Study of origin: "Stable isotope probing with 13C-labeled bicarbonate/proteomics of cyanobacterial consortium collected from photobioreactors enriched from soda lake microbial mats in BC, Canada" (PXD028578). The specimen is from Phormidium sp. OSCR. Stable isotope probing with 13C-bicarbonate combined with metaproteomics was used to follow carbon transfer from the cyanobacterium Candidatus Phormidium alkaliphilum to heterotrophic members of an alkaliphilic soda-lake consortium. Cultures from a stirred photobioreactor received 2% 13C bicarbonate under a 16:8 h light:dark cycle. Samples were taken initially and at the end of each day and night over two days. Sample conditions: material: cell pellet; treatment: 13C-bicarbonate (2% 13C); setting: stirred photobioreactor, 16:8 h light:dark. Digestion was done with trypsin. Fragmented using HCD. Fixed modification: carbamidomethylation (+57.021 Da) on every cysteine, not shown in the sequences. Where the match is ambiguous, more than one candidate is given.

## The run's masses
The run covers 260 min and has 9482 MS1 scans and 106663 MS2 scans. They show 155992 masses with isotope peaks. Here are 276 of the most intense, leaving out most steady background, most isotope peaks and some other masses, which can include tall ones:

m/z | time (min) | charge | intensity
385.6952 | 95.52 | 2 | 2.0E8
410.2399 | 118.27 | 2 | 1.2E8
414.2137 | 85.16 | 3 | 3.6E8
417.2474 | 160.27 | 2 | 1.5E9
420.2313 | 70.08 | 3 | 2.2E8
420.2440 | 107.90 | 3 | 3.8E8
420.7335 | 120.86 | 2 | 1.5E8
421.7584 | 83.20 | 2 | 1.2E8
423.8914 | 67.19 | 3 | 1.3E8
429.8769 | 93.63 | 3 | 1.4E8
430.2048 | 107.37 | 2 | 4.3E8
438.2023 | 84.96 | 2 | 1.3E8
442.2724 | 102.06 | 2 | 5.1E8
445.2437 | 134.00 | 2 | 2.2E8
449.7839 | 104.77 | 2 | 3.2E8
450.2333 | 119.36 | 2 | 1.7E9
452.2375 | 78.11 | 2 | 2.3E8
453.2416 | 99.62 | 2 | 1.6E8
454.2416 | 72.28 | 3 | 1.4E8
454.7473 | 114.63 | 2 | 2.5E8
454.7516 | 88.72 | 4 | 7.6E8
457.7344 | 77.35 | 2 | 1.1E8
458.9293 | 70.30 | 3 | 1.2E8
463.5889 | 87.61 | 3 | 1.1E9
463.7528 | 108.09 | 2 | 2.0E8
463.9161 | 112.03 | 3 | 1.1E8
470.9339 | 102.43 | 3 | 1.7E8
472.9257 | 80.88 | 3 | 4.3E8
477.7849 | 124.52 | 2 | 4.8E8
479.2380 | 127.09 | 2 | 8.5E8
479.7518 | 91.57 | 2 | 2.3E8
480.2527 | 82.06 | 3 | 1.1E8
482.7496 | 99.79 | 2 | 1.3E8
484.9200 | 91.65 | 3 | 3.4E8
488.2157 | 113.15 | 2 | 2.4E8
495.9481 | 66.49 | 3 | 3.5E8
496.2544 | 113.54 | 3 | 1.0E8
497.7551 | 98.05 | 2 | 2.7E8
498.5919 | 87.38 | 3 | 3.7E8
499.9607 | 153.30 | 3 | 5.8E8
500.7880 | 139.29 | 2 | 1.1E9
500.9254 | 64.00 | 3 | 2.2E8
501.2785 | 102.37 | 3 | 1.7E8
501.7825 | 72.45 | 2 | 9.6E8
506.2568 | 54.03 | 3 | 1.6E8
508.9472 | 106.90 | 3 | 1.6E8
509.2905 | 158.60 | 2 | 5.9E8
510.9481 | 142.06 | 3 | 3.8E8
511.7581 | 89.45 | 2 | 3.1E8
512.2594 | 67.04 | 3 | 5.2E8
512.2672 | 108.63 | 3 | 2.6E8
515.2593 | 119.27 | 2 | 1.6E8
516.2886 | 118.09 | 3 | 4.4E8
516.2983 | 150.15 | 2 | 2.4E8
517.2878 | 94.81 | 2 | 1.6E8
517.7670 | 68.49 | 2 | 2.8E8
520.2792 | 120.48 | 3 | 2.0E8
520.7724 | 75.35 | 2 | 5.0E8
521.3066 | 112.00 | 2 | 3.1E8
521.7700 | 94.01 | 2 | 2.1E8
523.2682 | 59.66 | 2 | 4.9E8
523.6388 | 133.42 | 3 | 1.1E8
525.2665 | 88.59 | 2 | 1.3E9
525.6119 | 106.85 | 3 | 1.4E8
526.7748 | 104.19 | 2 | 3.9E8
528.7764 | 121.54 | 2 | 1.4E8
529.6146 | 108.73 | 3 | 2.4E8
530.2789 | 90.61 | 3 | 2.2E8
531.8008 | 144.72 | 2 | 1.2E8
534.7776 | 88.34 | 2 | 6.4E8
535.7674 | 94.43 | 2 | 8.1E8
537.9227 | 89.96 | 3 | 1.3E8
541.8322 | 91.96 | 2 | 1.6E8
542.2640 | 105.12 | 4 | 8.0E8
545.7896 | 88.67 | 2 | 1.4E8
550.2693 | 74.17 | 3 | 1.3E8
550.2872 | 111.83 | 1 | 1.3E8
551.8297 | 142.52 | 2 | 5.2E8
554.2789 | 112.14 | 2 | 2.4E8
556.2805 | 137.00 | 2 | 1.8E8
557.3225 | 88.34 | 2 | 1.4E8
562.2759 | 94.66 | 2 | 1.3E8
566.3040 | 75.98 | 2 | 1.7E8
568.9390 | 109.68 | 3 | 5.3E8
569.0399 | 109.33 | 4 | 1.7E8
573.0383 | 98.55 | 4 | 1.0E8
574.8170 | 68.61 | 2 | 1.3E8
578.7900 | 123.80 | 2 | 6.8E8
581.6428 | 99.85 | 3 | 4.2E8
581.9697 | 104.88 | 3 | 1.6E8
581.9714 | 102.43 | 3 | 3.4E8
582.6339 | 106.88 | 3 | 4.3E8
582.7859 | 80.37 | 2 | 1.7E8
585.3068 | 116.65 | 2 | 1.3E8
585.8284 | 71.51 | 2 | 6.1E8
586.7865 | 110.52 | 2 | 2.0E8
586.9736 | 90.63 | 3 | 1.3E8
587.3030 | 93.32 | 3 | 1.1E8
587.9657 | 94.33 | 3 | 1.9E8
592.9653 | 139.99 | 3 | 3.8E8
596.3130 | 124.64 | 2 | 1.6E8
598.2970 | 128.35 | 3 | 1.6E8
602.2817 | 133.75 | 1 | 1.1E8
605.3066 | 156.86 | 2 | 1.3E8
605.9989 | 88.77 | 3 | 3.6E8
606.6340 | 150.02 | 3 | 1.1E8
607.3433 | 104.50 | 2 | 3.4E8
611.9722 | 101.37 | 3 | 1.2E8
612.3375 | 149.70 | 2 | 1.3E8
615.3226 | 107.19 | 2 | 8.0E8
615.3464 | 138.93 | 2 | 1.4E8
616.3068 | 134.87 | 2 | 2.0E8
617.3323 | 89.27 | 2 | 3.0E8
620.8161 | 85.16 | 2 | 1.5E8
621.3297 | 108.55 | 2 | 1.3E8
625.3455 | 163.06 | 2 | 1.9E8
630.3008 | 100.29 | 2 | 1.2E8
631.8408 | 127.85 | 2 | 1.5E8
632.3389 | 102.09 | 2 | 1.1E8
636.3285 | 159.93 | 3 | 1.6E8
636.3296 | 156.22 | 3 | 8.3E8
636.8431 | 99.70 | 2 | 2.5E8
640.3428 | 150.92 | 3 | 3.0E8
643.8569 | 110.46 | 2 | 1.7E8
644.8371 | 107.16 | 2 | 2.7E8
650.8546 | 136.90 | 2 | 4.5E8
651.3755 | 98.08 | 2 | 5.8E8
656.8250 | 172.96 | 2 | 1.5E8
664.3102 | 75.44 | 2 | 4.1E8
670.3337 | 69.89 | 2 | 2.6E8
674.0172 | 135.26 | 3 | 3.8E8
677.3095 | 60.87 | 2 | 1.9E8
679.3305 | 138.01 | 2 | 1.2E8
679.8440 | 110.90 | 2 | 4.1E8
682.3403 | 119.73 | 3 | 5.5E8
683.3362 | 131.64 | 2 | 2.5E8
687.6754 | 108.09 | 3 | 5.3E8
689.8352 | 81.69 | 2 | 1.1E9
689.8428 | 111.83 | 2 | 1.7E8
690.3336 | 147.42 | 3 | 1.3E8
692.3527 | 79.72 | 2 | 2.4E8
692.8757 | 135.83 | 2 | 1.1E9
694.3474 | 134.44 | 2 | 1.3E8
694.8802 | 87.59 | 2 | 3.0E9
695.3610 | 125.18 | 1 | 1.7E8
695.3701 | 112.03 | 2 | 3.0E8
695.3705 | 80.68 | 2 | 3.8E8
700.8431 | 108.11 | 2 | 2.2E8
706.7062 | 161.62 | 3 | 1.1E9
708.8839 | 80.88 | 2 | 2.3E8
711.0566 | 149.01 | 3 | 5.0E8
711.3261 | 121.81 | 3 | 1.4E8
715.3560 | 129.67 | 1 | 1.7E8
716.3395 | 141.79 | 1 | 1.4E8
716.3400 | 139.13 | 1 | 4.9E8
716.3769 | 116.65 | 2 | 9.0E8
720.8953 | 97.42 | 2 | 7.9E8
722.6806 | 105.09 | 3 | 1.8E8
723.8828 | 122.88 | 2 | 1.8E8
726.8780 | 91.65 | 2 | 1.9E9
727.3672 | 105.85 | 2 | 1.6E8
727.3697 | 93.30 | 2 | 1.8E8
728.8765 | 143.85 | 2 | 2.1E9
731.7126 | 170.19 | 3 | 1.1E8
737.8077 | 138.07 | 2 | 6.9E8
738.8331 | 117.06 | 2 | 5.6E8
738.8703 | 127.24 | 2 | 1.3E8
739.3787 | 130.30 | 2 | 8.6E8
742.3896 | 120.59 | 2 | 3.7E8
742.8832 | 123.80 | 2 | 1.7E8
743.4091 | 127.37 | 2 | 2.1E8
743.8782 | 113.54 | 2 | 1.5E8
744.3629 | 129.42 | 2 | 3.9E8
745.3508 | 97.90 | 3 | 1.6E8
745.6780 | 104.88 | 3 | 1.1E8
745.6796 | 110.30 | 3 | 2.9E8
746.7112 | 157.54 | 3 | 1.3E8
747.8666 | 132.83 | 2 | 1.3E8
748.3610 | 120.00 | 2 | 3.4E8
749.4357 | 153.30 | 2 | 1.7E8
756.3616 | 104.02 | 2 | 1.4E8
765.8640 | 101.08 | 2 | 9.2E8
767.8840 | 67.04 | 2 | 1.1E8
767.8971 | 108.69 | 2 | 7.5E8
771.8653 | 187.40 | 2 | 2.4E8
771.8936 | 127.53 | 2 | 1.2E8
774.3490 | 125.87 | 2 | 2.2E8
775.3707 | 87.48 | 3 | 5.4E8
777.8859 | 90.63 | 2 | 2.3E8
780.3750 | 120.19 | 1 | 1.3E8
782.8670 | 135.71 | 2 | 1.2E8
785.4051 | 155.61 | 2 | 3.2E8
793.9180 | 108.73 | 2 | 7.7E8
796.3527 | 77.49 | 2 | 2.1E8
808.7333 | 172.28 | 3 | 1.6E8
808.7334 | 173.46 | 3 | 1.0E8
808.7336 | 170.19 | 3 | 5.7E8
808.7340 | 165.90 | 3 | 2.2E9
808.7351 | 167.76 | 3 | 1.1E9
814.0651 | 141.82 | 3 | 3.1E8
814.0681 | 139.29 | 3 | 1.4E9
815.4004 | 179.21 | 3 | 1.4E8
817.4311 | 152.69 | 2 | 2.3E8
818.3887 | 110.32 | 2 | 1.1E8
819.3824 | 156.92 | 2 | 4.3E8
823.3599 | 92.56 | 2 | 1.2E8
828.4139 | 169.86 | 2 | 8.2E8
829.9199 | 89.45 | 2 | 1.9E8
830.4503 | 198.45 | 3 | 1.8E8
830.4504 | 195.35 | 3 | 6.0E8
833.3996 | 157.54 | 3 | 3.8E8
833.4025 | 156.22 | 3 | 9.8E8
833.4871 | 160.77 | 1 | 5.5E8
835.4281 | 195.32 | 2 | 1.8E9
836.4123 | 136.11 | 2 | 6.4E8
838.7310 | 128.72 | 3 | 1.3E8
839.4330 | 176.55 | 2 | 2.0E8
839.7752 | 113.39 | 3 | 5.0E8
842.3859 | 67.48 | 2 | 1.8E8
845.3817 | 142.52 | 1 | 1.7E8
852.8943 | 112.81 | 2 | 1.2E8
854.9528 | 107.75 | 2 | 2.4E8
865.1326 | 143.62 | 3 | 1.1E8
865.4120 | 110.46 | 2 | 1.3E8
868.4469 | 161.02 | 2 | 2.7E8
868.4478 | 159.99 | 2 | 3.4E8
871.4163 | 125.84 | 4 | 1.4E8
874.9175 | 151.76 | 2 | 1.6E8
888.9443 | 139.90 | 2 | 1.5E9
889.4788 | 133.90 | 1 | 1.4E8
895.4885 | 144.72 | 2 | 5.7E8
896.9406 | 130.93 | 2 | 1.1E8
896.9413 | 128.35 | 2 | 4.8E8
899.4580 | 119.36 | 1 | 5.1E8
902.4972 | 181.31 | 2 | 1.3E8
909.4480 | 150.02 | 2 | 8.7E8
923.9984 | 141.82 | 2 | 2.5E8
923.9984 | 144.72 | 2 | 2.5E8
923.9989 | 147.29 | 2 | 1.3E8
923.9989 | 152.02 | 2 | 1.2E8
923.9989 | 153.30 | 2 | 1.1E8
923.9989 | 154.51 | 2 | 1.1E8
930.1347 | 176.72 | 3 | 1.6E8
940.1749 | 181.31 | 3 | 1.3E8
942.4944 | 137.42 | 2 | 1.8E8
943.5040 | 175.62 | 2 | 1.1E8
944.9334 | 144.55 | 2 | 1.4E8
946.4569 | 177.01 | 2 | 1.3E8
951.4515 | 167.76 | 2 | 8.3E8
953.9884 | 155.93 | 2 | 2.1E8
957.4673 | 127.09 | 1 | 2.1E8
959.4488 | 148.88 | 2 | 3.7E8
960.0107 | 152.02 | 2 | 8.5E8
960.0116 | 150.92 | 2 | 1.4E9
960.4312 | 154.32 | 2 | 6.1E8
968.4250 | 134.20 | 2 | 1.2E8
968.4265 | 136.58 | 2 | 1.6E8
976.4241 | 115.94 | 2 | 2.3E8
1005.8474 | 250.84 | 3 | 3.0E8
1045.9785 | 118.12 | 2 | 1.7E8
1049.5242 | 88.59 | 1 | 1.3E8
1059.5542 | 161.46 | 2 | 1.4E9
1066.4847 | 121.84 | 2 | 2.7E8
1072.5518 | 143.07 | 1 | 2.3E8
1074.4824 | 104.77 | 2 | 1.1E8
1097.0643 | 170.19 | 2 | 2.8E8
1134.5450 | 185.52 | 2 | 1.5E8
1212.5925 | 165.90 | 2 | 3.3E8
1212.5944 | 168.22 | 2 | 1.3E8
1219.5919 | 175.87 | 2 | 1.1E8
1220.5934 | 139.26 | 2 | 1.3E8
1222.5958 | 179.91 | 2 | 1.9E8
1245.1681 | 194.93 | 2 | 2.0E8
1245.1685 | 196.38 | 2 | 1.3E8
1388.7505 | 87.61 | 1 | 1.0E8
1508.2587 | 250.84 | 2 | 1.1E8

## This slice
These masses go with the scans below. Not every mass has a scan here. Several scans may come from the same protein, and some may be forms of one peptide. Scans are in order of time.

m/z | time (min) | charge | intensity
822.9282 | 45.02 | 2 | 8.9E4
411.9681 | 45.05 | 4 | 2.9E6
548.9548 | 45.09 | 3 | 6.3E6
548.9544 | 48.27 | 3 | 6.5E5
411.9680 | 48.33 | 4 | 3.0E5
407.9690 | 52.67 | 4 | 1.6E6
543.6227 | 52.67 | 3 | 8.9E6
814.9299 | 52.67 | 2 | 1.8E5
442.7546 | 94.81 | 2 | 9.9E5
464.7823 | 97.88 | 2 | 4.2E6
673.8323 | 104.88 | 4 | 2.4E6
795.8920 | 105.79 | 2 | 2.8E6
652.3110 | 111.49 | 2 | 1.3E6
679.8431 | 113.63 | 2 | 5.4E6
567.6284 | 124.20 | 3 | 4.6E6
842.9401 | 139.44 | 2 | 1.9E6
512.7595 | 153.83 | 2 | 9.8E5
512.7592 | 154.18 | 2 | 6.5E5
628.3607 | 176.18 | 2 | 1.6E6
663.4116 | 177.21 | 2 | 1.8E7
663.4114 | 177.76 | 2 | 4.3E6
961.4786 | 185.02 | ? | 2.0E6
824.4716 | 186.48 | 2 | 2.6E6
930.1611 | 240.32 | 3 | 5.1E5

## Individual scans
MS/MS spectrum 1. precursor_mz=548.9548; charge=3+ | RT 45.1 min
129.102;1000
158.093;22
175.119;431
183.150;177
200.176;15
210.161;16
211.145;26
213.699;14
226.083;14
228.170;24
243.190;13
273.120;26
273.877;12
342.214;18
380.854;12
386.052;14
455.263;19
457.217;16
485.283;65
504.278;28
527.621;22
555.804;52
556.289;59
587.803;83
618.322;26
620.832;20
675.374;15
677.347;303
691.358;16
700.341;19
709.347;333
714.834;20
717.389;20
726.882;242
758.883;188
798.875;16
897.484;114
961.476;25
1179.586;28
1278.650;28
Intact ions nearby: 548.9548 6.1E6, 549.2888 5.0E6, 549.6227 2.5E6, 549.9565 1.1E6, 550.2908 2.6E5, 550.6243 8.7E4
First choice: KVNEGRPM[Oxidation]VNTIDR - confident, 99%
Fragment annotation: 158.093 (y1-NH3); 175.119 (y1); 200.176 (a2); 210.161 (b2-H2O); 211.145 (b2-NH3); 228.170 (b2); 273.120 (y2-NH3); 342.214 (b3); 457.217 (int NEGR); 504.278 (y4); 527.621 (prec-CH4SO^3); 555.804 (y10-CH4SO^2); 587.803 (y10^2); 618.322 (y5); 677.347 (y12-CH4SO^2); 700.341 (y12-H2O^2); 709.347 (y12^2); 717.389 (y6); 726.882 (y13-CH4SO^2); 758.883 (y13^2); 897.484 (y8-CH4SO); 961.476 (y8)

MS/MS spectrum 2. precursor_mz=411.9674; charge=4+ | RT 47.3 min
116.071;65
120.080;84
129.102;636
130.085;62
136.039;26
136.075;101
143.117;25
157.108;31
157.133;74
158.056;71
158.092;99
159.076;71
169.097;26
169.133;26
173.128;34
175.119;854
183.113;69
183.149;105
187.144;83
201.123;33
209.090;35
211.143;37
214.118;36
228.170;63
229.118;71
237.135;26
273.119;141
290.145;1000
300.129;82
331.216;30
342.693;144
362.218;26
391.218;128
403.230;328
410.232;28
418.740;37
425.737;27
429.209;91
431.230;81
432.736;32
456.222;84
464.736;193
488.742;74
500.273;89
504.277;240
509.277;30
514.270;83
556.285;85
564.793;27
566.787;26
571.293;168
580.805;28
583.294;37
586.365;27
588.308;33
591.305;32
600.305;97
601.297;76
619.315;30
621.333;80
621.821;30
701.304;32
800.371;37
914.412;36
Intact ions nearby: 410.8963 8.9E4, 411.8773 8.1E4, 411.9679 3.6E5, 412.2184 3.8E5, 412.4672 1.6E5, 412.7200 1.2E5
The same neutral mass as scan 1, in a different charge state, but 2 min later. Recurring here: scan 1's b2, y1 and y4.
First choice: KVNEGRPM[Oxidation]VNTIDR - confident, 99%
Fragment annotation: 157.108 (y1-H2O); 158.092 (y1-NH3); 175.119 (y1); 201.123 (int ID-CO); 211.143 (b2-NH3); 214.118 (int VN); 228.170 (b2); 229.118 (int ID); 273.119 (y2-NH3); 290.145 (y2); 342.693 (b6^2); 391.218 (b7^2); 403.230 (y3); 456.222 (b8-NH3^2); 464.736 (b8^2); 504.277 (y4); 514.270 (b9^2); 571.293 (b10^2); 600.305 (y5-H2O); 601.297 (y5-NH3); 621.821 (b11^2)

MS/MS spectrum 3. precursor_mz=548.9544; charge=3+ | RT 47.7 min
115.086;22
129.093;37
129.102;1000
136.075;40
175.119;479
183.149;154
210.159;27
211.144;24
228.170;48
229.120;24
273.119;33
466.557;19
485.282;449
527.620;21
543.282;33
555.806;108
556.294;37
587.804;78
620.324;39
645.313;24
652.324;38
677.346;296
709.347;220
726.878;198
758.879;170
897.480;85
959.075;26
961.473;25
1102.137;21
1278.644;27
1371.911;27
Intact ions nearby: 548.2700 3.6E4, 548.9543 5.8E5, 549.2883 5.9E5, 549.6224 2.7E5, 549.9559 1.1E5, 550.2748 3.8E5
Same precursor as scan 1, but 3 min later. The peaks in common include scan 1's b2, y1, y8, y10^2, y12^2 and y13^2.
First choice: KVNEGRPM[Oxidation]VNTIDR - fairly confident, 90%
Fragment annotation: 175.119 (y1); 210.159 (b2-H2O); 211.144 (b2-NH3); 228.170 (b2); 273.119 (y2-NH3); 527.620 (prec-CH4SO^3); 543.282 (prec-NH3^3); 555.806 (y10-CH4SO^2); 587.804 (y10^2); 620.324 (y11-CH4SO^2); 652.324 (y11^2); 677.346 (y12-CH4SO^2); 709.347 (y12^2); 726.878 (y13-CH4SO^2); 758.879 (y13^2); 897.480 (y8-CH4SO); 961.473 (y8)

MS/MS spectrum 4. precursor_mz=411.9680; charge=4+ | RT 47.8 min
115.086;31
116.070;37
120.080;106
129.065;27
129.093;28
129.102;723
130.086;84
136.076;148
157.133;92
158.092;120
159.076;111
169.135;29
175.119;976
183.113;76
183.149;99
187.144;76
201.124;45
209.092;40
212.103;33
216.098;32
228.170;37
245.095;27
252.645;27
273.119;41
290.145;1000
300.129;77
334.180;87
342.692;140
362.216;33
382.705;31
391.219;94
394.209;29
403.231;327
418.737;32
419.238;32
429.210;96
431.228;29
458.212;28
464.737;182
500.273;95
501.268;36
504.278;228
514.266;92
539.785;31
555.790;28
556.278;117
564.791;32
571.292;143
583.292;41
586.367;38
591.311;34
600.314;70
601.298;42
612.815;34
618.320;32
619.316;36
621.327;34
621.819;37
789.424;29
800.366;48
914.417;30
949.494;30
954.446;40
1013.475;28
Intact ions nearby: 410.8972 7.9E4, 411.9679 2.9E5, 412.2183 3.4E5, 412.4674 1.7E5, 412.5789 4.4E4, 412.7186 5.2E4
The same neutral mass as scan 1, at another charge, but 3 min later. The peaks in common include that scan's b2, y1, y4 and y5.
First choice: KVNEGRPM[Oxidation]VNTIDR - confident, 99%
Fragment annotation: 158.092 (y1-NH3); 175.119 (y1); 216.098 (int NT); 228.170 (b2); 245.095 (int PM[Oxidation]); 252.645 (y4^2); 273.119 (y2-NH3); 290.145 (y2); 334.180 (b6-NH3^2); 342.692 (b6^2); 382.705 (b7-NH3^2); 391.219 (b7^2); 403.231 (y3); 464.737 (b8^2); 504.278 (y4); 514.266 (b9^2); 571.292 (b10^2); 600.314 (y5-H2O); 601.298 (y5-NH3); 612.815 (b11-H2O^2); 618.320 (y5); 621.819 (b11^2)

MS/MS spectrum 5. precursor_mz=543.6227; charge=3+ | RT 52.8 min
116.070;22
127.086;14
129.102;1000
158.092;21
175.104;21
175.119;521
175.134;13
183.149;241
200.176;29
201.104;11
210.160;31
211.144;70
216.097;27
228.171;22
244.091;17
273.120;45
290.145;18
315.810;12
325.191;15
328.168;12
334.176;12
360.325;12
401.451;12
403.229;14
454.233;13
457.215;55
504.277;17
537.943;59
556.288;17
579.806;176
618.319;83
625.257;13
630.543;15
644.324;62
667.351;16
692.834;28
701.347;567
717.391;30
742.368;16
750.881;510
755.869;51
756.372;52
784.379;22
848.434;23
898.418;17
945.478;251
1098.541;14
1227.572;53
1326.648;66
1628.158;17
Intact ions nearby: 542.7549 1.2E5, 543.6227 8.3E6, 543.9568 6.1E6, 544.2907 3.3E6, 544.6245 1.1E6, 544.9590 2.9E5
Compared with scan 2, the neutral mass is about 15.99 Da lighter. Shared peaks include that scan's b2, y1, y2, y3 and y4.
First choice: KVNEGRPMVNTIDR - confident, 99%
Fragment annotation: 158.092 (y1-NH3); 175.119 (y1); 200.176 (a2); 210.160 (b2-H2O); 211.144 (b2-NH3); 216.097 (int NT); 228.171 (b2); 244.091 (int NE); 273.120 (y2-NH3); 290.145 (y2); 328.168 (int PMV); 334.176 (b6-NH3^2); 403.229 (y3); 454.233 (b4-NH3); 457.215 (int NEGR); 504.277 (y4); 537.943 (prec-NH3^3); 579.806 (y10^2); 618.319 (y5); 644.324 (y11^2); 667.351 (b6-NH3); 692.834 (y12-NH3^2); 701.347 (y12^2); 717.391 (y6); 742.368 (y13-NH3^2); 750.881 (y13^2); 848.434 (y7); 945.478 (y8)

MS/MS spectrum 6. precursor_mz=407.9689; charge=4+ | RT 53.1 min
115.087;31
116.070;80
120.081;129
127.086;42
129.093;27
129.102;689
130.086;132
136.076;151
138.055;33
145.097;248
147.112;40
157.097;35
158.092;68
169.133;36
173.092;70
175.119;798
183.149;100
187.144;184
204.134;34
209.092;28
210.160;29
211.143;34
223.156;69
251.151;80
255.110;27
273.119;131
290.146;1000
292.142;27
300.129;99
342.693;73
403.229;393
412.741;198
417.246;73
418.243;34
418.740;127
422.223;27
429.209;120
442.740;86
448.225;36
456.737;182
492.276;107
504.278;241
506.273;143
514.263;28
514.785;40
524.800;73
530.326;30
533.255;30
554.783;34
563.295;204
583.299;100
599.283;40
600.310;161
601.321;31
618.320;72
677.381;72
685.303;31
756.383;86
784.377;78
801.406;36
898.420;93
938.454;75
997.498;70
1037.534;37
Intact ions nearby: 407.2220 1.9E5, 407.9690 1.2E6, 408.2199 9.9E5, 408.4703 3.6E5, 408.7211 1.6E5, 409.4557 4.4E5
Same neutral mass as scan 5, at another charge and at about the same time. Recurring here: scan 5's y1, y2, y3, y4 and y5.
First choice: KVNEGRPMVNTIDR - confident, 99%
Fragment annotation: 158.092 (y1-NH3); 175.119 (y1); 210.160 (b2-H2O); 211.143 (b2-NH3); 273.119 (y2-NH3); 290.146 (y2); 342.693 (b6^2); 403.229 (y3); 448.225 (b8-NH3^2); 456.737 (b8^2); 504.278 (y4); 506.273 (b9^2); 554.783 (b10-NH3^2); 563.295 (b10^2); 600.310 (y5-H2O); 618.320 (y5)

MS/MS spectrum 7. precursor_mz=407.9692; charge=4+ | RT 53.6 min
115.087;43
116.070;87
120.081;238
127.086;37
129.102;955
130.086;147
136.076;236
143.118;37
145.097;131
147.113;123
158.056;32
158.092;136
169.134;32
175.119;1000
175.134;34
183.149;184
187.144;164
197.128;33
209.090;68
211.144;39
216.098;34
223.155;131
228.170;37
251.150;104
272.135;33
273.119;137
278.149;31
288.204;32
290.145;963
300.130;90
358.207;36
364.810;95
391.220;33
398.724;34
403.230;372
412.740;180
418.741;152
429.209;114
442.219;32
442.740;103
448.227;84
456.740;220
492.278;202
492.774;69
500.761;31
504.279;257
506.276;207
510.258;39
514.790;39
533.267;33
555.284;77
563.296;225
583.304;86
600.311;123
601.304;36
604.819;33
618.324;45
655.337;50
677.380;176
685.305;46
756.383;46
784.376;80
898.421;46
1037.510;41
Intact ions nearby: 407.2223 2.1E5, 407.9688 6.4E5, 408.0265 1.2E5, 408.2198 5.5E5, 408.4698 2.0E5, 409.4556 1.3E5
Same precursor as scan 6. Recurring here: that scan's b8^2, b9^2, b10^2, y1, y2, y3, y4 and y5.
First choice: KVNEGRPMVNTIDR - confident, 99%
Fragment annotation: 158.092 (y1-NH3); 175.119 (y1); 211.144 (b2-NH3); 216.098 (int NT); 228.170 (b2); 272.135 (y2-H2O); 273.119 (y2-NH3); 290.145 (y2); 391.220 (b7^2); 403.230 (y3); 448.227 (b8-NH3^2); 456.740 (b8^2); 504.279 (y4); 506.276 (b9^2); 563.296 (b10^2); 600.311 (y5-H2O); 604.819 (b11-H2O^2); 618.324 (y5)

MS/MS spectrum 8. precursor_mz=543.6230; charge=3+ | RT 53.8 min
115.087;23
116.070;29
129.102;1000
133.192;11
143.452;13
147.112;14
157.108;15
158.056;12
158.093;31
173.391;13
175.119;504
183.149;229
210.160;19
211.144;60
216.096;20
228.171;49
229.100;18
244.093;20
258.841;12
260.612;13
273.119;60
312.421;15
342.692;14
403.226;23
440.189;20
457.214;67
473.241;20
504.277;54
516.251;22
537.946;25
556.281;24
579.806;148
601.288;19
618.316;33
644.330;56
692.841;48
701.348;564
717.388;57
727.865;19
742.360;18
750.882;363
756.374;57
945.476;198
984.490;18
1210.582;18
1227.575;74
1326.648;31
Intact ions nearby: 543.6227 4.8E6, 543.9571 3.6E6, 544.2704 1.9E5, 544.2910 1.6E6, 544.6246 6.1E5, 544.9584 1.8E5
The same neutral mass as scan 7, at another charge and at about the same time. Recurring here: that scan's b2, y1, y3, y4 and y5.
First choice: KVNEGRPMVNTIDR - confident, 99%
Fragment annotation: 157.108 (y1-H2O); 158.093 (y1-NH3); 175.119 (y1); 210.160 (b2-H2O); 211.144 (b2-NH3); 216.096 (int NT); 228.171 (b2); 229.100 (int PM); 244.093 (int NE); 273.119 (y2-NH3); 342.692 (b6^2); 403.226 (y3); 457.214 (int NEGR); 473.241 (y8^2); 504.277 (y4); 537.946 (prec-NH3^3); 579.806 (y10^2); 601.288 (y5-NH3); 618.316 (y5); 644.330 (y11^2); 692.841 (y12-NH3^2); 701.348 (y12^2); 717.388 (y6); 727.865 (b13^2); 742.360 (y13-NH3^2); 750.882 (y13^2); 945.476 (y8)

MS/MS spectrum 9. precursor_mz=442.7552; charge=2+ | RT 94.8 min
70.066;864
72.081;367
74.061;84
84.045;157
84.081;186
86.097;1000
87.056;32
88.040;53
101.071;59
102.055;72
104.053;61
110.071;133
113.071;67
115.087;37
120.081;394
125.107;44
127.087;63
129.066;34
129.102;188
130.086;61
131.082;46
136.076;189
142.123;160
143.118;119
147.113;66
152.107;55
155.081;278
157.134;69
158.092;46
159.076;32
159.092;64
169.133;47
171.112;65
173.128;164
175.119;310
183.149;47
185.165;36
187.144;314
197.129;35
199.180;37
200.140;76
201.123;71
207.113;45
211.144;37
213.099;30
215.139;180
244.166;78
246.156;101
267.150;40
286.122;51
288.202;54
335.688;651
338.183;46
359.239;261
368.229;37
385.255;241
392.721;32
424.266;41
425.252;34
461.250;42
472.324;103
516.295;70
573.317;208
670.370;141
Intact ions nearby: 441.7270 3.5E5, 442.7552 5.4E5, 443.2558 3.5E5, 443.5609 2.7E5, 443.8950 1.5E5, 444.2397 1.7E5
First choice: LTPGMPLR - fairly confident, 95%
Fragment annotation: 70.066 (imm P); 74.061 (imm T); 86.097 (imm L/I); 104.053 (imm M); 127.087 (int PG-CO); 155.081 (int PG); 158.092 (y1-NH3); 175.119 (y1); 183.149 (int PL-CO); 187.144 (a2); 197.129 (b2-H2O); 211.144 (int PL); 215.139 (b2); 286.122 (int PGM); 288.202 (y2); 335.688 (y6^2); 368.229 (y3-NH3); 385.255 (y3); 516.295 (y4); 573.317 (y5); 670.370 (y6)

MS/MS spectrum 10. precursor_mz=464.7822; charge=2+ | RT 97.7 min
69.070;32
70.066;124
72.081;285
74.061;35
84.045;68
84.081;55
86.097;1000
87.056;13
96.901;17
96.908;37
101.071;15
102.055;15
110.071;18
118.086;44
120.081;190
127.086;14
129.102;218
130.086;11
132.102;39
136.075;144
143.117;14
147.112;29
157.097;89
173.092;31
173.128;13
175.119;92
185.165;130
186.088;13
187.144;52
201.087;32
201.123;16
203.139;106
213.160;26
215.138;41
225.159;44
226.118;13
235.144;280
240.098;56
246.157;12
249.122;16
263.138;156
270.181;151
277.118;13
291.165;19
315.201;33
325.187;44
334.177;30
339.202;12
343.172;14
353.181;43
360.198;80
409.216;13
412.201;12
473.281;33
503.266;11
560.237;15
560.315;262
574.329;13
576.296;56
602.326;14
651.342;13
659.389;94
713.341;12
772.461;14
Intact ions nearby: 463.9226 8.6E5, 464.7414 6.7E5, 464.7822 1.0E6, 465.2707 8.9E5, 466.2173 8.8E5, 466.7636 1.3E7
First choice: GVLVSIGQR - confident, 99%
Fragment annotation: 72.081 (imm V); 84.045 (imm Q-NH3); 86.097 (imm L/I); 101.071 (imm Q); 129.102 (a2); 157.097 (b2); 173.128 (int SI-CO); 175.119 (y1); 185.165 (int VL-CO); 186.088 (int GQ); 201.123 (int SI); 213.160 (int VL); 270.181 (b3); 343.172 (y3-NH3); 360.198 (y3); 473.281 (y4); 560.315 (y5); 659.389 (y6); 772.461 (y7)

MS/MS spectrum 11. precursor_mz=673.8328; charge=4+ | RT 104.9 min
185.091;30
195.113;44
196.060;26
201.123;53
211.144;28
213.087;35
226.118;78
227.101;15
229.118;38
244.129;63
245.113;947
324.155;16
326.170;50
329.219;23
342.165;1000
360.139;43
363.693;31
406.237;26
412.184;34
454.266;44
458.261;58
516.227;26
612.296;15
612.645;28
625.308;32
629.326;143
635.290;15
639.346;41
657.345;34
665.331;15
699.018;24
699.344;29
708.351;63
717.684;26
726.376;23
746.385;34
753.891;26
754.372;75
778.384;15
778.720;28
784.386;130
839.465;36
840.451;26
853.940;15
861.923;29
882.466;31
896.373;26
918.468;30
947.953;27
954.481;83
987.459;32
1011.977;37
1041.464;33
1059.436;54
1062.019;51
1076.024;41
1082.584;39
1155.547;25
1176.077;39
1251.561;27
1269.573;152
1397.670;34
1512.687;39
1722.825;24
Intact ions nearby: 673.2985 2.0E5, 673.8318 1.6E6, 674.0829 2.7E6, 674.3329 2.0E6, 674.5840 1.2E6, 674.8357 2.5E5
First choice: SLKEGNPIDKPIYNHETGELDPPE - confident, 99%
Fragment annotation: 185.091 (int DP-CO); 195.113 (int PP); 201.123 (b2); 211.144 (int PI); 213.087 (int DP); 227.101 (y2-H2O); 229.118 (int ID); 244.129 (int DK); 245.113 (y2); 324.155 (y3-H2O); 326.170 (int PID); 329.219 (b3); 342.165 (y3); 363.693 (b7^2); 454.266 (int PIDK); 458.261 (b4); 612.296 (b6-NH3); 612.645 (b16^3); 625.308 (int PIYNH); 629.326 (b6); 665.331 (b18^3); 708.351 (b19^3); 726.376 (b7); 784.386 (b21^3); 839.465 (b8); 853.940 (b15^2); 918.468 (b16^2); 954.481 (b9); 1062.019 (b19^2); 1082.584 (b10); 1176.077 (b21^2)

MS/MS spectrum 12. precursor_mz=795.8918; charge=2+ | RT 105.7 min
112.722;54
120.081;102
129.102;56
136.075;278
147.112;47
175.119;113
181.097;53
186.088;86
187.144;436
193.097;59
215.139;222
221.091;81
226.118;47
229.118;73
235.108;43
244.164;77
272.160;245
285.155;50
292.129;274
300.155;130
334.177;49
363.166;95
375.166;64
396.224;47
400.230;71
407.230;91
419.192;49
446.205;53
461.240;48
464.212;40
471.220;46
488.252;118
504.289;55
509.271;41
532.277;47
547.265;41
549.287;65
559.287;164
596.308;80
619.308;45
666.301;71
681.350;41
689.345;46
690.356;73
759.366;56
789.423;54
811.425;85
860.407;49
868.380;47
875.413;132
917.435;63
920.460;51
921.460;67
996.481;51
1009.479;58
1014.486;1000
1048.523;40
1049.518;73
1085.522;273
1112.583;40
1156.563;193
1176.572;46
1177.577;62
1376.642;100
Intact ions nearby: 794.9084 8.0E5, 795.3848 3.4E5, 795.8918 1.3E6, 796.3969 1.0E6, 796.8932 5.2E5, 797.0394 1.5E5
First choice: TLGYAAPGTYSQYAK - confident, 99%
Fragment annotation: 129.102 (y1-H2O); 136.075 (imm Y); 147.112 (y1); 187.144 (a2); 193.097 (int GY-CO); 215.139 (b2); 221.091 (int GY); 226.118 (int APG); 235.108 (int YA); 244.164 (a3); 272.160 (b3); 292.129 (int QY); 334.177 (int LGY); 363.166 (int QYA); 419.192 (int PGTY); 488.252 (b5-H2O); 509.271 (y4); 559.287 (b6-H2O); 596.308 (y5); 759.366 (y6); 860.407 (y7); 917.435 (y8); 996.481 (y9-H2O); 1014.486 (y9); 1085.522 (y10); 1156.563 (y11); 1376.642 (y13)

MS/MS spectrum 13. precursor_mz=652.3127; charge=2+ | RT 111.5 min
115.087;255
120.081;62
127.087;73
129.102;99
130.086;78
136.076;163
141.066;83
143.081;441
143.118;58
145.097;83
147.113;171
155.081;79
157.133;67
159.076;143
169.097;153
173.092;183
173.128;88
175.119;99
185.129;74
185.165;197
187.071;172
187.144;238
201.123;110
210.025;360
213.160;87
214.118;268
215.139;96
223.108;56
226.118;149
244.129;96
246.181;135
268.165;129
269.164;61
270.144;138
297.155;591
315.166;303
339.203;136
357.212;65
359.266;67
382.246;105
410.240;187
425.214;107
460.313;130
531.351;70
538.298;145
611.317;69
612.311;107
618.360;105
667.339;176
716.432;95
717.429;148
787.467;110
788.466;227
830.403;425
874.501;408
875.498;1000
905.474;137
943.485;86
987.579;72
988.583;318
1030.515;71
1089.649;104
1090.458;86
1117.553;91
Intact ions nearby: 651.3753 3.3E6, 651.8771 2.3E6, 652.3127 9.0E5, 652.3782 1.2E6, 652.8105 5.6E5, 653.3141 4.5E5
First choice: GESSLYELSYR - confident, 99%
Fragment annotation: 136.076 (imm Y); 159.076 (a2); 175.119 (y1); 187.071 (b2); 425.214 (y3); 538.298 (y4); 667.339 (y5); 830.403 (y6); 943.485 (y7); 1030.515 (y8); 1117.553 (y9)
Another precursor seems to contribute: AAATISANAATIVK (2+), giving 143.081 (b2); 147.113 (y1); 214.118 (b3); 246.181 (y2); 315.166 (b4); 359.266 (y3); 460.313 (y4); 531.351 (y5); 716.432 (y7); 787.467 (y8); 874.501 (y9); 987.579 (y10)

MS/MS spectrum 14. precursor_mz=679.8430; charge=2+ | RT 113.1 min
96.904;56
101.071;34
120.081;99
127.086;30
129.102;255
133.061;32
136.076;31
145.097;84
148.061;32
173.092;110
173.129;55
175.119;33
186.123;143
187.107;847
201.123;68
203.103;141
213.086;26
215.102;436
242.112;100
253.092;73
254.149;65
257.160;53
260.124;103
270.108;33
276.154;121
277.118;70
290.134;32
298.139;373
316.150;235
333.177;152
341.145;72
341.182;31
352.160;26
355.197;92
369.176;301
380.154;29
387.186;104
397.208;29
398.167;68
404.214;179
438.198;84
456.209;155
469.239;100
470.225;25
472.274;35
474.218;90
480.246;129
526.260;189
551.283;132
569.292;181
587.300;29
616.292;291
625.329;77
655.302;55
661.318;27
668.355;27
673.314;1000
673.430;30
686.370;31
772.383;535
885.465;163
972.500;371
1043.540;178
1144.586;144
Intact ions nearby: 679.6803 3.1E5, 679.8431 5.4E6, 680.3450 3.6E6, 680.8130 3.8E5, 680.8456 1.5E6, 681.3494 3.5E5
First choice: DVTASLVGPDAGKE - confident, 99%
Fragment annotation: 145.097 (int TA-CO); 148.061 (y1); 173.092 (int TA); 173.129 (int VT-CO); 186.123 (int GK); 187.107 (a2); 201.123 (int VT); 213.086 (int PD); 215.102 (b2); 242.112 (int TAS-H2O); 254.149 (int VGP); 257.160 (int AGK); 260.124 (int TAS); 270.108 (int GPD); 276.154 (y2); 298.139 (b3-H2O); 316.150 (b3); 333.177 (y3); 341.145 (int GPDA); 369.176 (b4-H2O); 387.186 (b4); 404.214 (y4); 456.209 (b5-H2O); 469.239 (int PDAGK); 474.218 (b5); 569.292 (b6-H2O); 587.300 (b6); 616.292 (y6); 655.302 (y7-H2O); 668.355 (b7-H2O); 673.314 (y7); 686.370 (b7); 772.383 (y8); 885.465 (y9); 972.500 (y10); 1043.540 (y11); 1144.586 (y12)

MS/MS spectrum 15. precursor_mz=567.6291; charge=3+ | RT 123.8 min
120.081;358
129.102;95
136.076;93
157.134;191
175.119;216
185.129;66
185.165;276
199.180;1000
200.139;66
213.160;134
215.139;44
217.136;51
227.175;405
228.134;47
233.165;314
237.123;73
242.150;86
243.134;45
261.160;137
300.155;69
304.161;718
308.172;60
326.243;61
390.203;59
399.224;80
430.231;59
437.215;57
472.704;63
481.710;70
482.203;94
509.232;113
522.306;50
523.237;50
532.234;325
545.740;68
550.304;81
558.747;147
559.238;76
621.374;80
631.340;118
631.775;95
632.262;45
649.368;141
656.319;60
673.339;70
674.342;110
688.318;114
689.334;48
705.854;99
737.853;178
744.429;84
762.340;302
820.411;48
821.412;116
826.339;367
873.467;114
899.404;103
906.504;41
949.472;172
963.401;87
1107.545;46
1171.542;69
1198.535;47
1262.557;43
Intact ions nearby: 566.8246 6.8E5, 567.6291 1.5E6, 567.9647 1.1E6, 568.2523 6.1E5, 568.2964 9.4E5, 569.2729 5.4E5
First choice: IIVIEGLHPM[Oxidation]YDER - confident, 99%
Fragment annotation: 136.076 (imm Y); 175.119 (y1); 185.165 (int IV-CO); 199.180 (a2); 213.160 (int IV); 215.139 (int IE-CO); 227.175 (b2); 243.134 (int IE); 300.155 (int IEG); 304.161 (y2); 308.172 (int GLH); 326.243 (b3); 399.224 (int VIEG); 437.215 (int EGLH); 482.203 (y7^2); 558.747 (y9-NH3^2); 631.775 (y10^2); 656.319 (y11-CH4SO^2); 688.318 (y11^2); 705.854 (y12-CH4SO^2); 737.853 (y12^2); 762.340 (y6-CH4SO); 826.339 (y6); 899.404 (y7-CH4SO); 963.401 (y7); 1262.557 (y10)

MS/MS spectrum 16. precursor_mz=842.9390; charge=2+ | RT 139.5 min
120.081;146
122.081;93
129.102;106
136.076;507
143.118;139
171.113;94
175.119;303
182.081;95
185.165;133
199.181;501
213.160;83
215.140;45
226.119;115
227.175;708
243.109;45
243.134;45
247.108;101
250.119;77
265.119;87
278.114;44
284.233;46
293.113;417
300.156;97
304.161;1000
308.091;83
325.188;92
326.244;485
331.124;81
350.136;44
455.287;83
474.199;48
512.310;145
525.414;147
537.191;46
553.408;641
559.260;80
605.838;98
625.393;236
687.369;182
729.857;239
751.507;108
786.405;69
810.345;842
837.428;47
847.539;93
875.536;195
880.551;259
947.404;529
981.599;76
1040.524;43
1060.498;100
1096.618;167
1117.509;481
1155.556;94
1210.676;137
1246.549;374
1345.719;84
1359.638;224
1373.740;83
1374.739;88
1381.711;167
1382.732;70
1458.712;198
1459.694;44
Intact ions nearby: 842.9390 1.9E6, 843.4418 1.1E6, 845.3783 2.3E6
Against scan 15, the neutral mass is about 16.00 Da lighter. Shared peaks include scan 15's b2, b3, y1 and y2. Moved by the same mass, divided by the ion's charge: scan 15's y6 to 810.345, y7 to 947.404, y10 to 1246.549, y12^2 to 729.857.
First choice: IIVIEGLHPMYDER - confident, 99%
Fragment annotation: 136.076 (imm Y); 143.118 (int GL-CO); 171.113 (int GL); 175.119 (y1); 185.165 (int IV-CO); 199.181 (a2); 213.160 (int IV); 215.140 (int IE-CO); 227.175 (b2); 243.134 (int IE); 300.156 (int IEG); 304.161 (y2); 326.244 (b3); 455.287 (int IVIE); 559.260 (y9^2); 625.393 (b6); 729.857 (y12^2); 786.405 (y13^2); 810.345 (y6); 847.539 (a8); 875.536 (b8); 947.404 (y7); 1060.498 (y8); 1117.509 (y9); 1246.549 (y10); 1359.638 (y11); 1381.711 (b12); 1458.712 (y12)

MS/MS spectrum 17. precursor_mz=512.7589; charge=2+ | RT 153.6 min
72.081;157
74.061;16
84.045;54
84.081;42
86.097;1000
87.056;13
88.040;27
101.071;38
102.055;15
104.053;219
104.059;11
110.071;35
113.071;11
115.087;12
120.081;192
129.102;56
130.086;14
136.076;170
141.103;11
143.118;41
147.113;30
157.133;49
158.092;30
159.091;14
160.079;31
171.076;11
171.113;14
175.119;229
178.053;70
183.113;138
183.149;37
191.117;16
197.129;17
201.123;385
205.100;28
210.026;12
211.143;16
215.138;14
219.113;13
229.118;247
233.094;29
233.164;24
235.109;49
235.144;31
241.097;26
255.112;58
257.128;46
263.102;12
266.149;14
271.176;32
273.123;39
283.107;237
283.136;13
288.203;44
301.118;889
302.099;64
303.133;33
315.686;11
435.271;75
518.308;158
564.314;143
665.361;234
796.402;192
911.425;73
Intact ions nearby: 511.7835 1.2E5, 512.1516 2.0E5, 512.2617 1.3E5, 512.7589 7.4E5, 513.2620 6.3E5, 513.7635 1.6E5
First choice: LDMTEFIR - confident, 99%
Fragment annotation: 74.061 (imm T); 84.045 (imm E-H2O); 86.097 (imm L/I); 88.040 (imm D); 102.055 (imm E); 104.053 (imm M); 120.081 (imm F); 158.092 (y1-NH3); 175.119 (y1); 201.123 (a2); 205.100 (int MT-CO); 229.118 (b2); 233.094 (int MT); 271.176 (y2-NH3); 288.203 (y2); 435.271 (y3); 564.314 (y4); 665.361 (y5); 796.402 (y6); 911.425 (y7)

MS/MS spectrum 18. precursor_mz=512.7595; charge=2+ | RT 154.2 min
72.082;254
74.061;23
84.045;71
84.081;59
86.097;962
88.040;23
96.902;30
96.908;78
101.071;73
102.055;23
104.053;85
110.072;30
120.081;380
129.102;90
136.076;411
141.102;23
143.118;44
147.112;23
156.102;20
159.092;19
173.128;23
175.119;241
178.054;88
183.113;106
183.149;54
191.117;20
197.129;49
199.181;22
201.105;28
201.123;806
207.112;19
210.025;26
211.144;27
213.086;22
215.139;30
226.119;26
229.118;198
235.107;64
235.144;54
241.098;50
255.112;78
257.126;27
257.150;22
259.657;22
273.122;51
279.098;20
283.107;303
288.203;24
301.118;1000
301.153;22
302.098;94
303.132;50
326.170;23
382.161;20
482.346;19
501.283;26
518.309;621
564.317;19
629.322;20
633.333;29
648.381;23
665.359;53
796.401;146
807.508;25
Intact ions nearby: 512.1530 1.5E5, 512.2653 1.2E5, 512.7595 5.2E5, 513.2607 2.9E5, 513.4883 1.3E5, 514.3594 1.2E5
Same precursor as scan 17. The peaks in common include that scan's b2, y1, y2, y4, y5 and y6.
First choice: LDMTEFIR - leaning, 65%
Fragment annotation: 74.061 (imm T); 84.045 (imm E-H2O); 86.097 (imm L/I); 88.040 (imm D); 102.055 (imm E); 104.053 (imm M); 120.081 (imm F); 175.119 (y1); 201.123 (a2); 229.118 (b2); 288.203 (y2); 564.317 (y4); 665.359 (y5); 796.401 (y6)

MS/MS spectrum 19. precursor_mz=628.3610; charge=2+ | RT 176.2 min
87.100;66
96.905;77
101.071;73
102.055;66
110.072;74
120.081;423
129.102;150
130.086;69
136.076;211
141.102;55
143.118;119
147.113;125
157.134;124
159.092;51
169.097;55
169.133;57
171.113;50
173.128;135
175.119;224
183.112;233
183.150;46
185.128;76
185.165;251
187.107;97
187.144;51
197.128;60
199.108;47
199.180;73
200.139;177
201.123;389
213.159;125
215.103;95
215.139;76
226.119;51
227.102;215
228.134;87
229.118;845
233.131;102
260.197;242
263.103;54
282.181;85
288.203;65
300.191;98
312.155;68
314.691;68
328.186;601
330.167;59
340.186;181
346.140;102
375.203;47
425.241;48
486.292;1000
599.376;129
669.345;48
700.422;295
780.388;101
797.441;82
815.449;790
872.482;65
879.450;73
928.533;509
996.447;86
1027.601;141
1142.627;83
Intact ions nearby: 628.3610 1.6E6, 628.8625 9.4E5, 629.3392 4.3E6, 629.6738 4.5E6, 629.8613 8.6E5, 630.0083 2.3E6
First choice: LDVLDTLPEIK - confident, 99%
Fragment annotation: 102.055 (imm E); 129.102 (y1-H2O); 130.086 (y1-NH3); 147.113 (y1); 185.165 (int VL-CO); 187.107 (int DV-CO); 187.144 (int TL-CO); 197.128 (int TL-H2O); 199.108 (int PE-CO); 201.123 (a2); 213.159 (int VL); 215.103 (int DV); 215.139 (int TL); 227.102 (int PE); 229.118 (b2); 260.197 (y2); 300.191 (y5^2); 312.155 (int LDT-H2O); 328.186 (b3); 330.167 (int LDT); 340.186 (int LPE); 486.292 (y4); 599.376 (y5); 700.422 (y6); 797.441 (y7-H2O); 815.449 (y7); 928.533 (y8); 1027.601 (y9); 1142.627 (y10)

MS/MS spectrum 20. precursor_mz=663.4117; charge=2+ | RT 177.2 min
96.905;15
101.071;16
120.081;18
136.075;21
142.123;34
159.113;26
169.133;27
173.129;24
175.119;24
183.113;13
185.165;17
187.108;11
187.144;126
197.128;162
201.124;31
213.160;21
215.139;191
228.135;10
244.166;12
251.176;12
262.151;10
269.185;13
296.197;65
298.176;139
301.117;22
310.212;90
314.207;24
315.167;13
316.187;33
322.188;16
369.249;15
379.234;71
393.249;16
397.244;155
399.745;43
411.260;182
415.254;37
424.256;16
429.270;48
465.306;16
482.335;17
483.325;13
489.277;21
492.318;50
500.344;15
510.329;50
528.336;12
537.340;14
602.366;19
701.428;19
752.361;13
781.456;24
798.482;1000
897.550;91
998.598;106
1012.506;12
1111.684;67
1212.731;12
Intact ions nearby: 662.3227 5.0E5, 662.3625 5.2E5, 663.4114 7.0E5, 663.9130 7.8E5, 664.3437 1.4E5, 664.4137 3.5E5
First choice: ITLTVPVINLSR - confident, 99%
Fragment annotation: 173.129 (int TV-CO); 175.119 (y1); 183.113 (int TV-H2O); 185.165 (int VI-CO); 187.144 (a2); 197.128 (b2-H2O); 201.124 (int TV); 213.160 (int VI); 215.139 (b2); 228.135 (int IN); 262.151 (y2); 296.197 (int VPV); 298.176 (int TVP); 310.212 (b3-H2O); 314.207 (int LTV); 315.167 (int NLS); 316.187 (int TLT); 397.244 (int TVPV); 399.745 (y7^2); 411.260 (b4-H2O); 415.254 (int TLTV); 424.256 (int PVIN); 429.270 (b4); 489.277 (y4); 500.344 (a5); 510.329 (b5-H2O); 528.336 (b5); 537.340 (int PVINL); 602.366 (y5); 701.428 (y6); 781.456 (y7-NH3); 798.482 (y7); 897.550 (y8); 998.598 (y9); 1111.684 (y10); 1212.731 (y11)

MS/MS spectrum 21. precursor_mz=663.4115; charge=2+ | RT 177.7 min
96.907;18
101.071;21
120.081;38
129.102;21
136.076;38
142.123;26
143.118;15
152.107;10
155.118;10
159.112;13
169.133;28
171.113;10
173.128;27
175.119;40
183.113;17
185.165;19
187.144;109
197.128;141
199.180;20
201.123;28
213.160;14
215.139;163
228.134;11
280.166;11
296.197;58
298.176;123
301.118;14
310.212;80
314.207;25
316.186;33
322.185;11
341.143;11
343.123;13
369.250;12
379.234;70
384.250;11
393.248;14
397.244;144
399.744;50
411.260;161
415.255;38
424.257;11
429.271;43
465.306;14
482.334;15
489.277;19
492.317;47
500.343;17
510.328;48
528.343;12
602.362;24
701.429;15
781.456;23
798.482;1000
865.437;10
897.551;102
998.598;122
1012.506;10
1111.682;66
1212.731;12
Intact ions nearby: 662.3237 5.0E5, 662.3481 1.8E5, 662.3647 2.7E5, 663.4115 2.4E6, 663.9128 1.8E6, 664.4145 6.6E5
The same precursor as scan 20. The peaks in common include scan 20's y5, y6, y7, y7^2, y8, y9, y10 and y11.
First choice: ITLTVPVINLSR - confident, 99%
Fragment annotation: 173.128 (int TV-CO); 175.119 (y1); 183.113 (int TV-H2O); 185.165 (int VI-CO); 187.144 (a2); 197.128 (b2-H2O); 201.123 (int TV); 213.160 (int VI); 215.139 (b2); 228.134 (int IN); 280.166 (int TVP-H2O); 296.197 (int VPV); 298.176 (int TVP); 310.212 (b3-H2O); 314.207 (int LTV); 316.186 (int TLT); 397.244 (int TVPV); 399.744 (y7^2); 411.260 (b4-H2O); 415.255 (int TLTV); 424.257 (int PVIN); 429.271 (b4); 489.277 (y4); 500.343 (a5); 510.328 (b5-H2O); 528.343 (b5); 602.362 (y5); 701.429 (y6); 781.456 (y7-NH3); 798.482 (y7); 897.551 (y8); 998.598 (y9); 1111.682 (y10); 1212.731 (y11)

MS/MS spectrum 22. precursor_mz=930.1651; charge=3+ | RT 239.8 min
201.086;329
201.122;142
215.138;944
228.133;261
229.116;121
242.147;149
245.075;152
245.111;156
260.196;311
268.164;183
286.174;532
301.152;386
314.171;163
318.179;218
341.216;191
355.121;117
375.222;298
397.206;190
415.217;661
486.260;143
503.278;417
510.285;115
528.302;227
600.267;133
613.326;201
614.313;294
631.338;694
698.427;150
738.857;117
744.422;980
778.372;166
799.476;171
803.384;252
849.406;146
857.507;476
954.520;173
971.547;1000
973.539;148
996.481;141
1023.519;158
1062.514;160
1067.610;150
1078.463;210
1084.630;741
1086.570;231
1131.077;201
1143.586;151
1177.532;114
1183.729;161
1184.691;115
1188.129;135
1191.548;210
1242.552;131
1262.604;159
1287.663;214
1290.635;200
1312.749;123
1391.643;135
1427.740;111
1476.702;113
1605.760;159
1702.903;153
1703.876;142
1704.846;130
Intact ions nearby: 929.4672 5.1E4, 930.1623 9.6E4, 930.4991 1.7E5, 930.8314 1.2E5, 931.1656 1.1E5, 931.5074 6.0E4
First choice: TLAEIDSDKLGFADEVLNLIQQDLK - fairly confident, 90%
Fragment annotation: 201.086 (int AE); 201.122 (int ID-CO); 215.138 (b2); 228.133 (int LN); 229.116 (int ID); 242.147 (int IQ); 245.075 (int DE); 260.196 (y2); 268.164 (b3-H2O); 286.174 (b3); 314.171 (int LAE); 318.179 (int LGF); 341.216 (int LNL); 375.222 (y3); 397.206 (b4-H2O); 415.217 (b4); 486.260 (y4-NH3); 503.278 (y4); 510.285 (b5-H2O); 528.302 (b5); 613.326 (y5-H2O); 614.313 (y5-NH3); 631.338 (y5); 738.857 (b14^2); 744.422 (y6); 803.384 (b15^2); 857.507 (y7); 954.520 (y8-NH3); 971.547 (y8); 1067.610 (y9-NH3); 1084.630 (y9); 1086.570 (b10); 1131.077 (y20^2); 1143.586 (b11); 1287.663 (y23^2); 1312.749 (y11); 1476.702 (b14); 1605.760 (b15); 1702.903 (y15); 1704.846 (b16)

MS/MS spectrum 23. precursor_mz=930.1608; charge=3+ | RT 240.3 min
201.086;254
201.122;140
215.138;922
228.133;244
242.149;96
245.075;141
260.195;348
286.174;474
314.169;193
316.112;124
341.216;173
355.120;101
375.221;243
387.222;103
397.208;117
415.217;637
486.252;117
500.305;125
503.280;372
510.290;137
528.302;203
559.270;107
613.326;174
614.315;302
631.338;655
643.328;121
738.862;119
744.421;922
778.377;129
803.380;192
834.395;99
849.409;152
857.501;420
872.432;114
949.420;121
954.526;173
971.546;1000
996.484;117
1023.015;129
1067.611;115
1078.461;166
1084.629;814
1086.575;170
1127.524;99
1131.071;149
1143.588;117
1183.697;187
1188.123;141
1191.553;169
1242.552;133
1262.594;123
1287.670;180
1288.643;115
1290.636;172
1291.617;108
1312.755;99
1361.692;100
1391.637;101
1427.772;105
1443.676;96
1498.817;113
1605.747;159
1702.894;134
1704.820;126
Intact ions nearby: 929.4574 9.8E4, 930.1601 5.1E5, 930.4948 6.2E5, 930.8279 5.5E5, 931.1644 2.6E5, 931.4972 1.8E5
Same precursor as scan 22. Recurring here: that scan's y6, y7, y8, y9, y11, y15, y20^2 and y23^2.
First choice: TLAEIDSDKLGFADEVLNLIQQDLK - confident, 99%
Fragment annotation: 201.086 (int AE); 215.138 (b2); 228.133 (int LN); 242.149 (int IQ); 245.075 (int DE); 260.195 (y2); 286.174 (b3); 314.169 (int LAE); 316.112 (int ADE); 341.216 (int LNL); 375.221 (y3); 387.222 (a4); 397.208 (b4-H2O); 415.217 (b4); 486.252 (y4-NH3); 500.305 (a5); 503.280 (y4); 510.290 (b5-H2O); 528.302 (b5); 613.326 (y5-H2O); 614.315 (y5-NH3); 631.338 (y5); 643.328 (b6); 738.862 (b14^2); 744.421 (y6); 803.380 (b15^2); 857.501 (y7); 954.526 (y8-NH3); 971.546 (y8); 1023.015 (b19^2); 1067.611 (y9-NH3); 1084.629 (y9); 1086.575 (b10); 1131.071 (y20^2); 1143.588 (b11); 1183.697 (y10); 1287.670 (y23^2); 1290.636 (b12); 1312.755 (y11); 1361.692 (b13); 1427.772 (y12); 1498.817 (y13); 1605.747 (b15); 1702.894 (y15); 1704.820 (b16)

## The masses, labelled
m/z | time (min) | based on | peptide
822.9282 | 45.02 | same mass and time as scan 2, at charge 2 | KVNEGRPM[Oxidation]VNTIDR
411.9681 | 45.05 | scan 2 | KVNEGRPM[Oxidation]VNTIDR
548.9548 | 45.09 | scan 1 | KVNEGRPM[Oxidation]VNTIDR
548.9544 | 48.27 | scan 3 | KVNEGRPM[Oxidation]VNTIDR
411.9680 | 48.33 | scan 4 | KVNEGRPM[Oxidation]VNTIDR
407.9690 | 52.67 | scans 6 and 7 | KVNEGRPMVNTIDR
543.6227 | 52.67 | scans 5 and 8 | KVNEGRPMVNTIDR
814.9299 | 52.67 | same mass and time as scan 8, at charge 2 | KVNEGRPMVNTIDR
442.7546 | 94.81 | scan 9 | LTPGMPLR
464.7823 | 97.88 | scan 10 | GVLVSIGQR
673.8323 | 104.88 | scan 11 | SLKEGNPIDKPIYNHETGELDPPE
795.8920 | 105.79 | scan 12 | TLGYAAPGTYSQYAK
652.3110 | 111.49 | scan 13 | GESSLYELSYR
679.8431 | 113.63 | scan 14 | DVTASLVGPDAGKE
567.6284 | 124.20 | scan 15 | IIVIEGLHPM[Oxidation]YDER
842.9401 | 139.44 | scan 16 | IIVIEGLHPMYDER
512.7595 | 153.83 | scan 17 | LDMTEFIR
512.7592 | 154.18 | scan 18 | LDMTEFIR (uncertain)
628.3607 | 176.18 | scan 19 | LDVLDTLPEIK
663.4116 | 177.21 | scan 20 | ITLTVPVINLSR
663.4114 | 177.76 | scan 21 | ITLTVPVINLSR
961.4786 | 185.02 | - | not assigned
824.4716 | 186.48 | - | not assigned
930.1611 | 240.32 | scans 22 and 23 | TLAEIDSDKLGFADEVLNLIQQDLK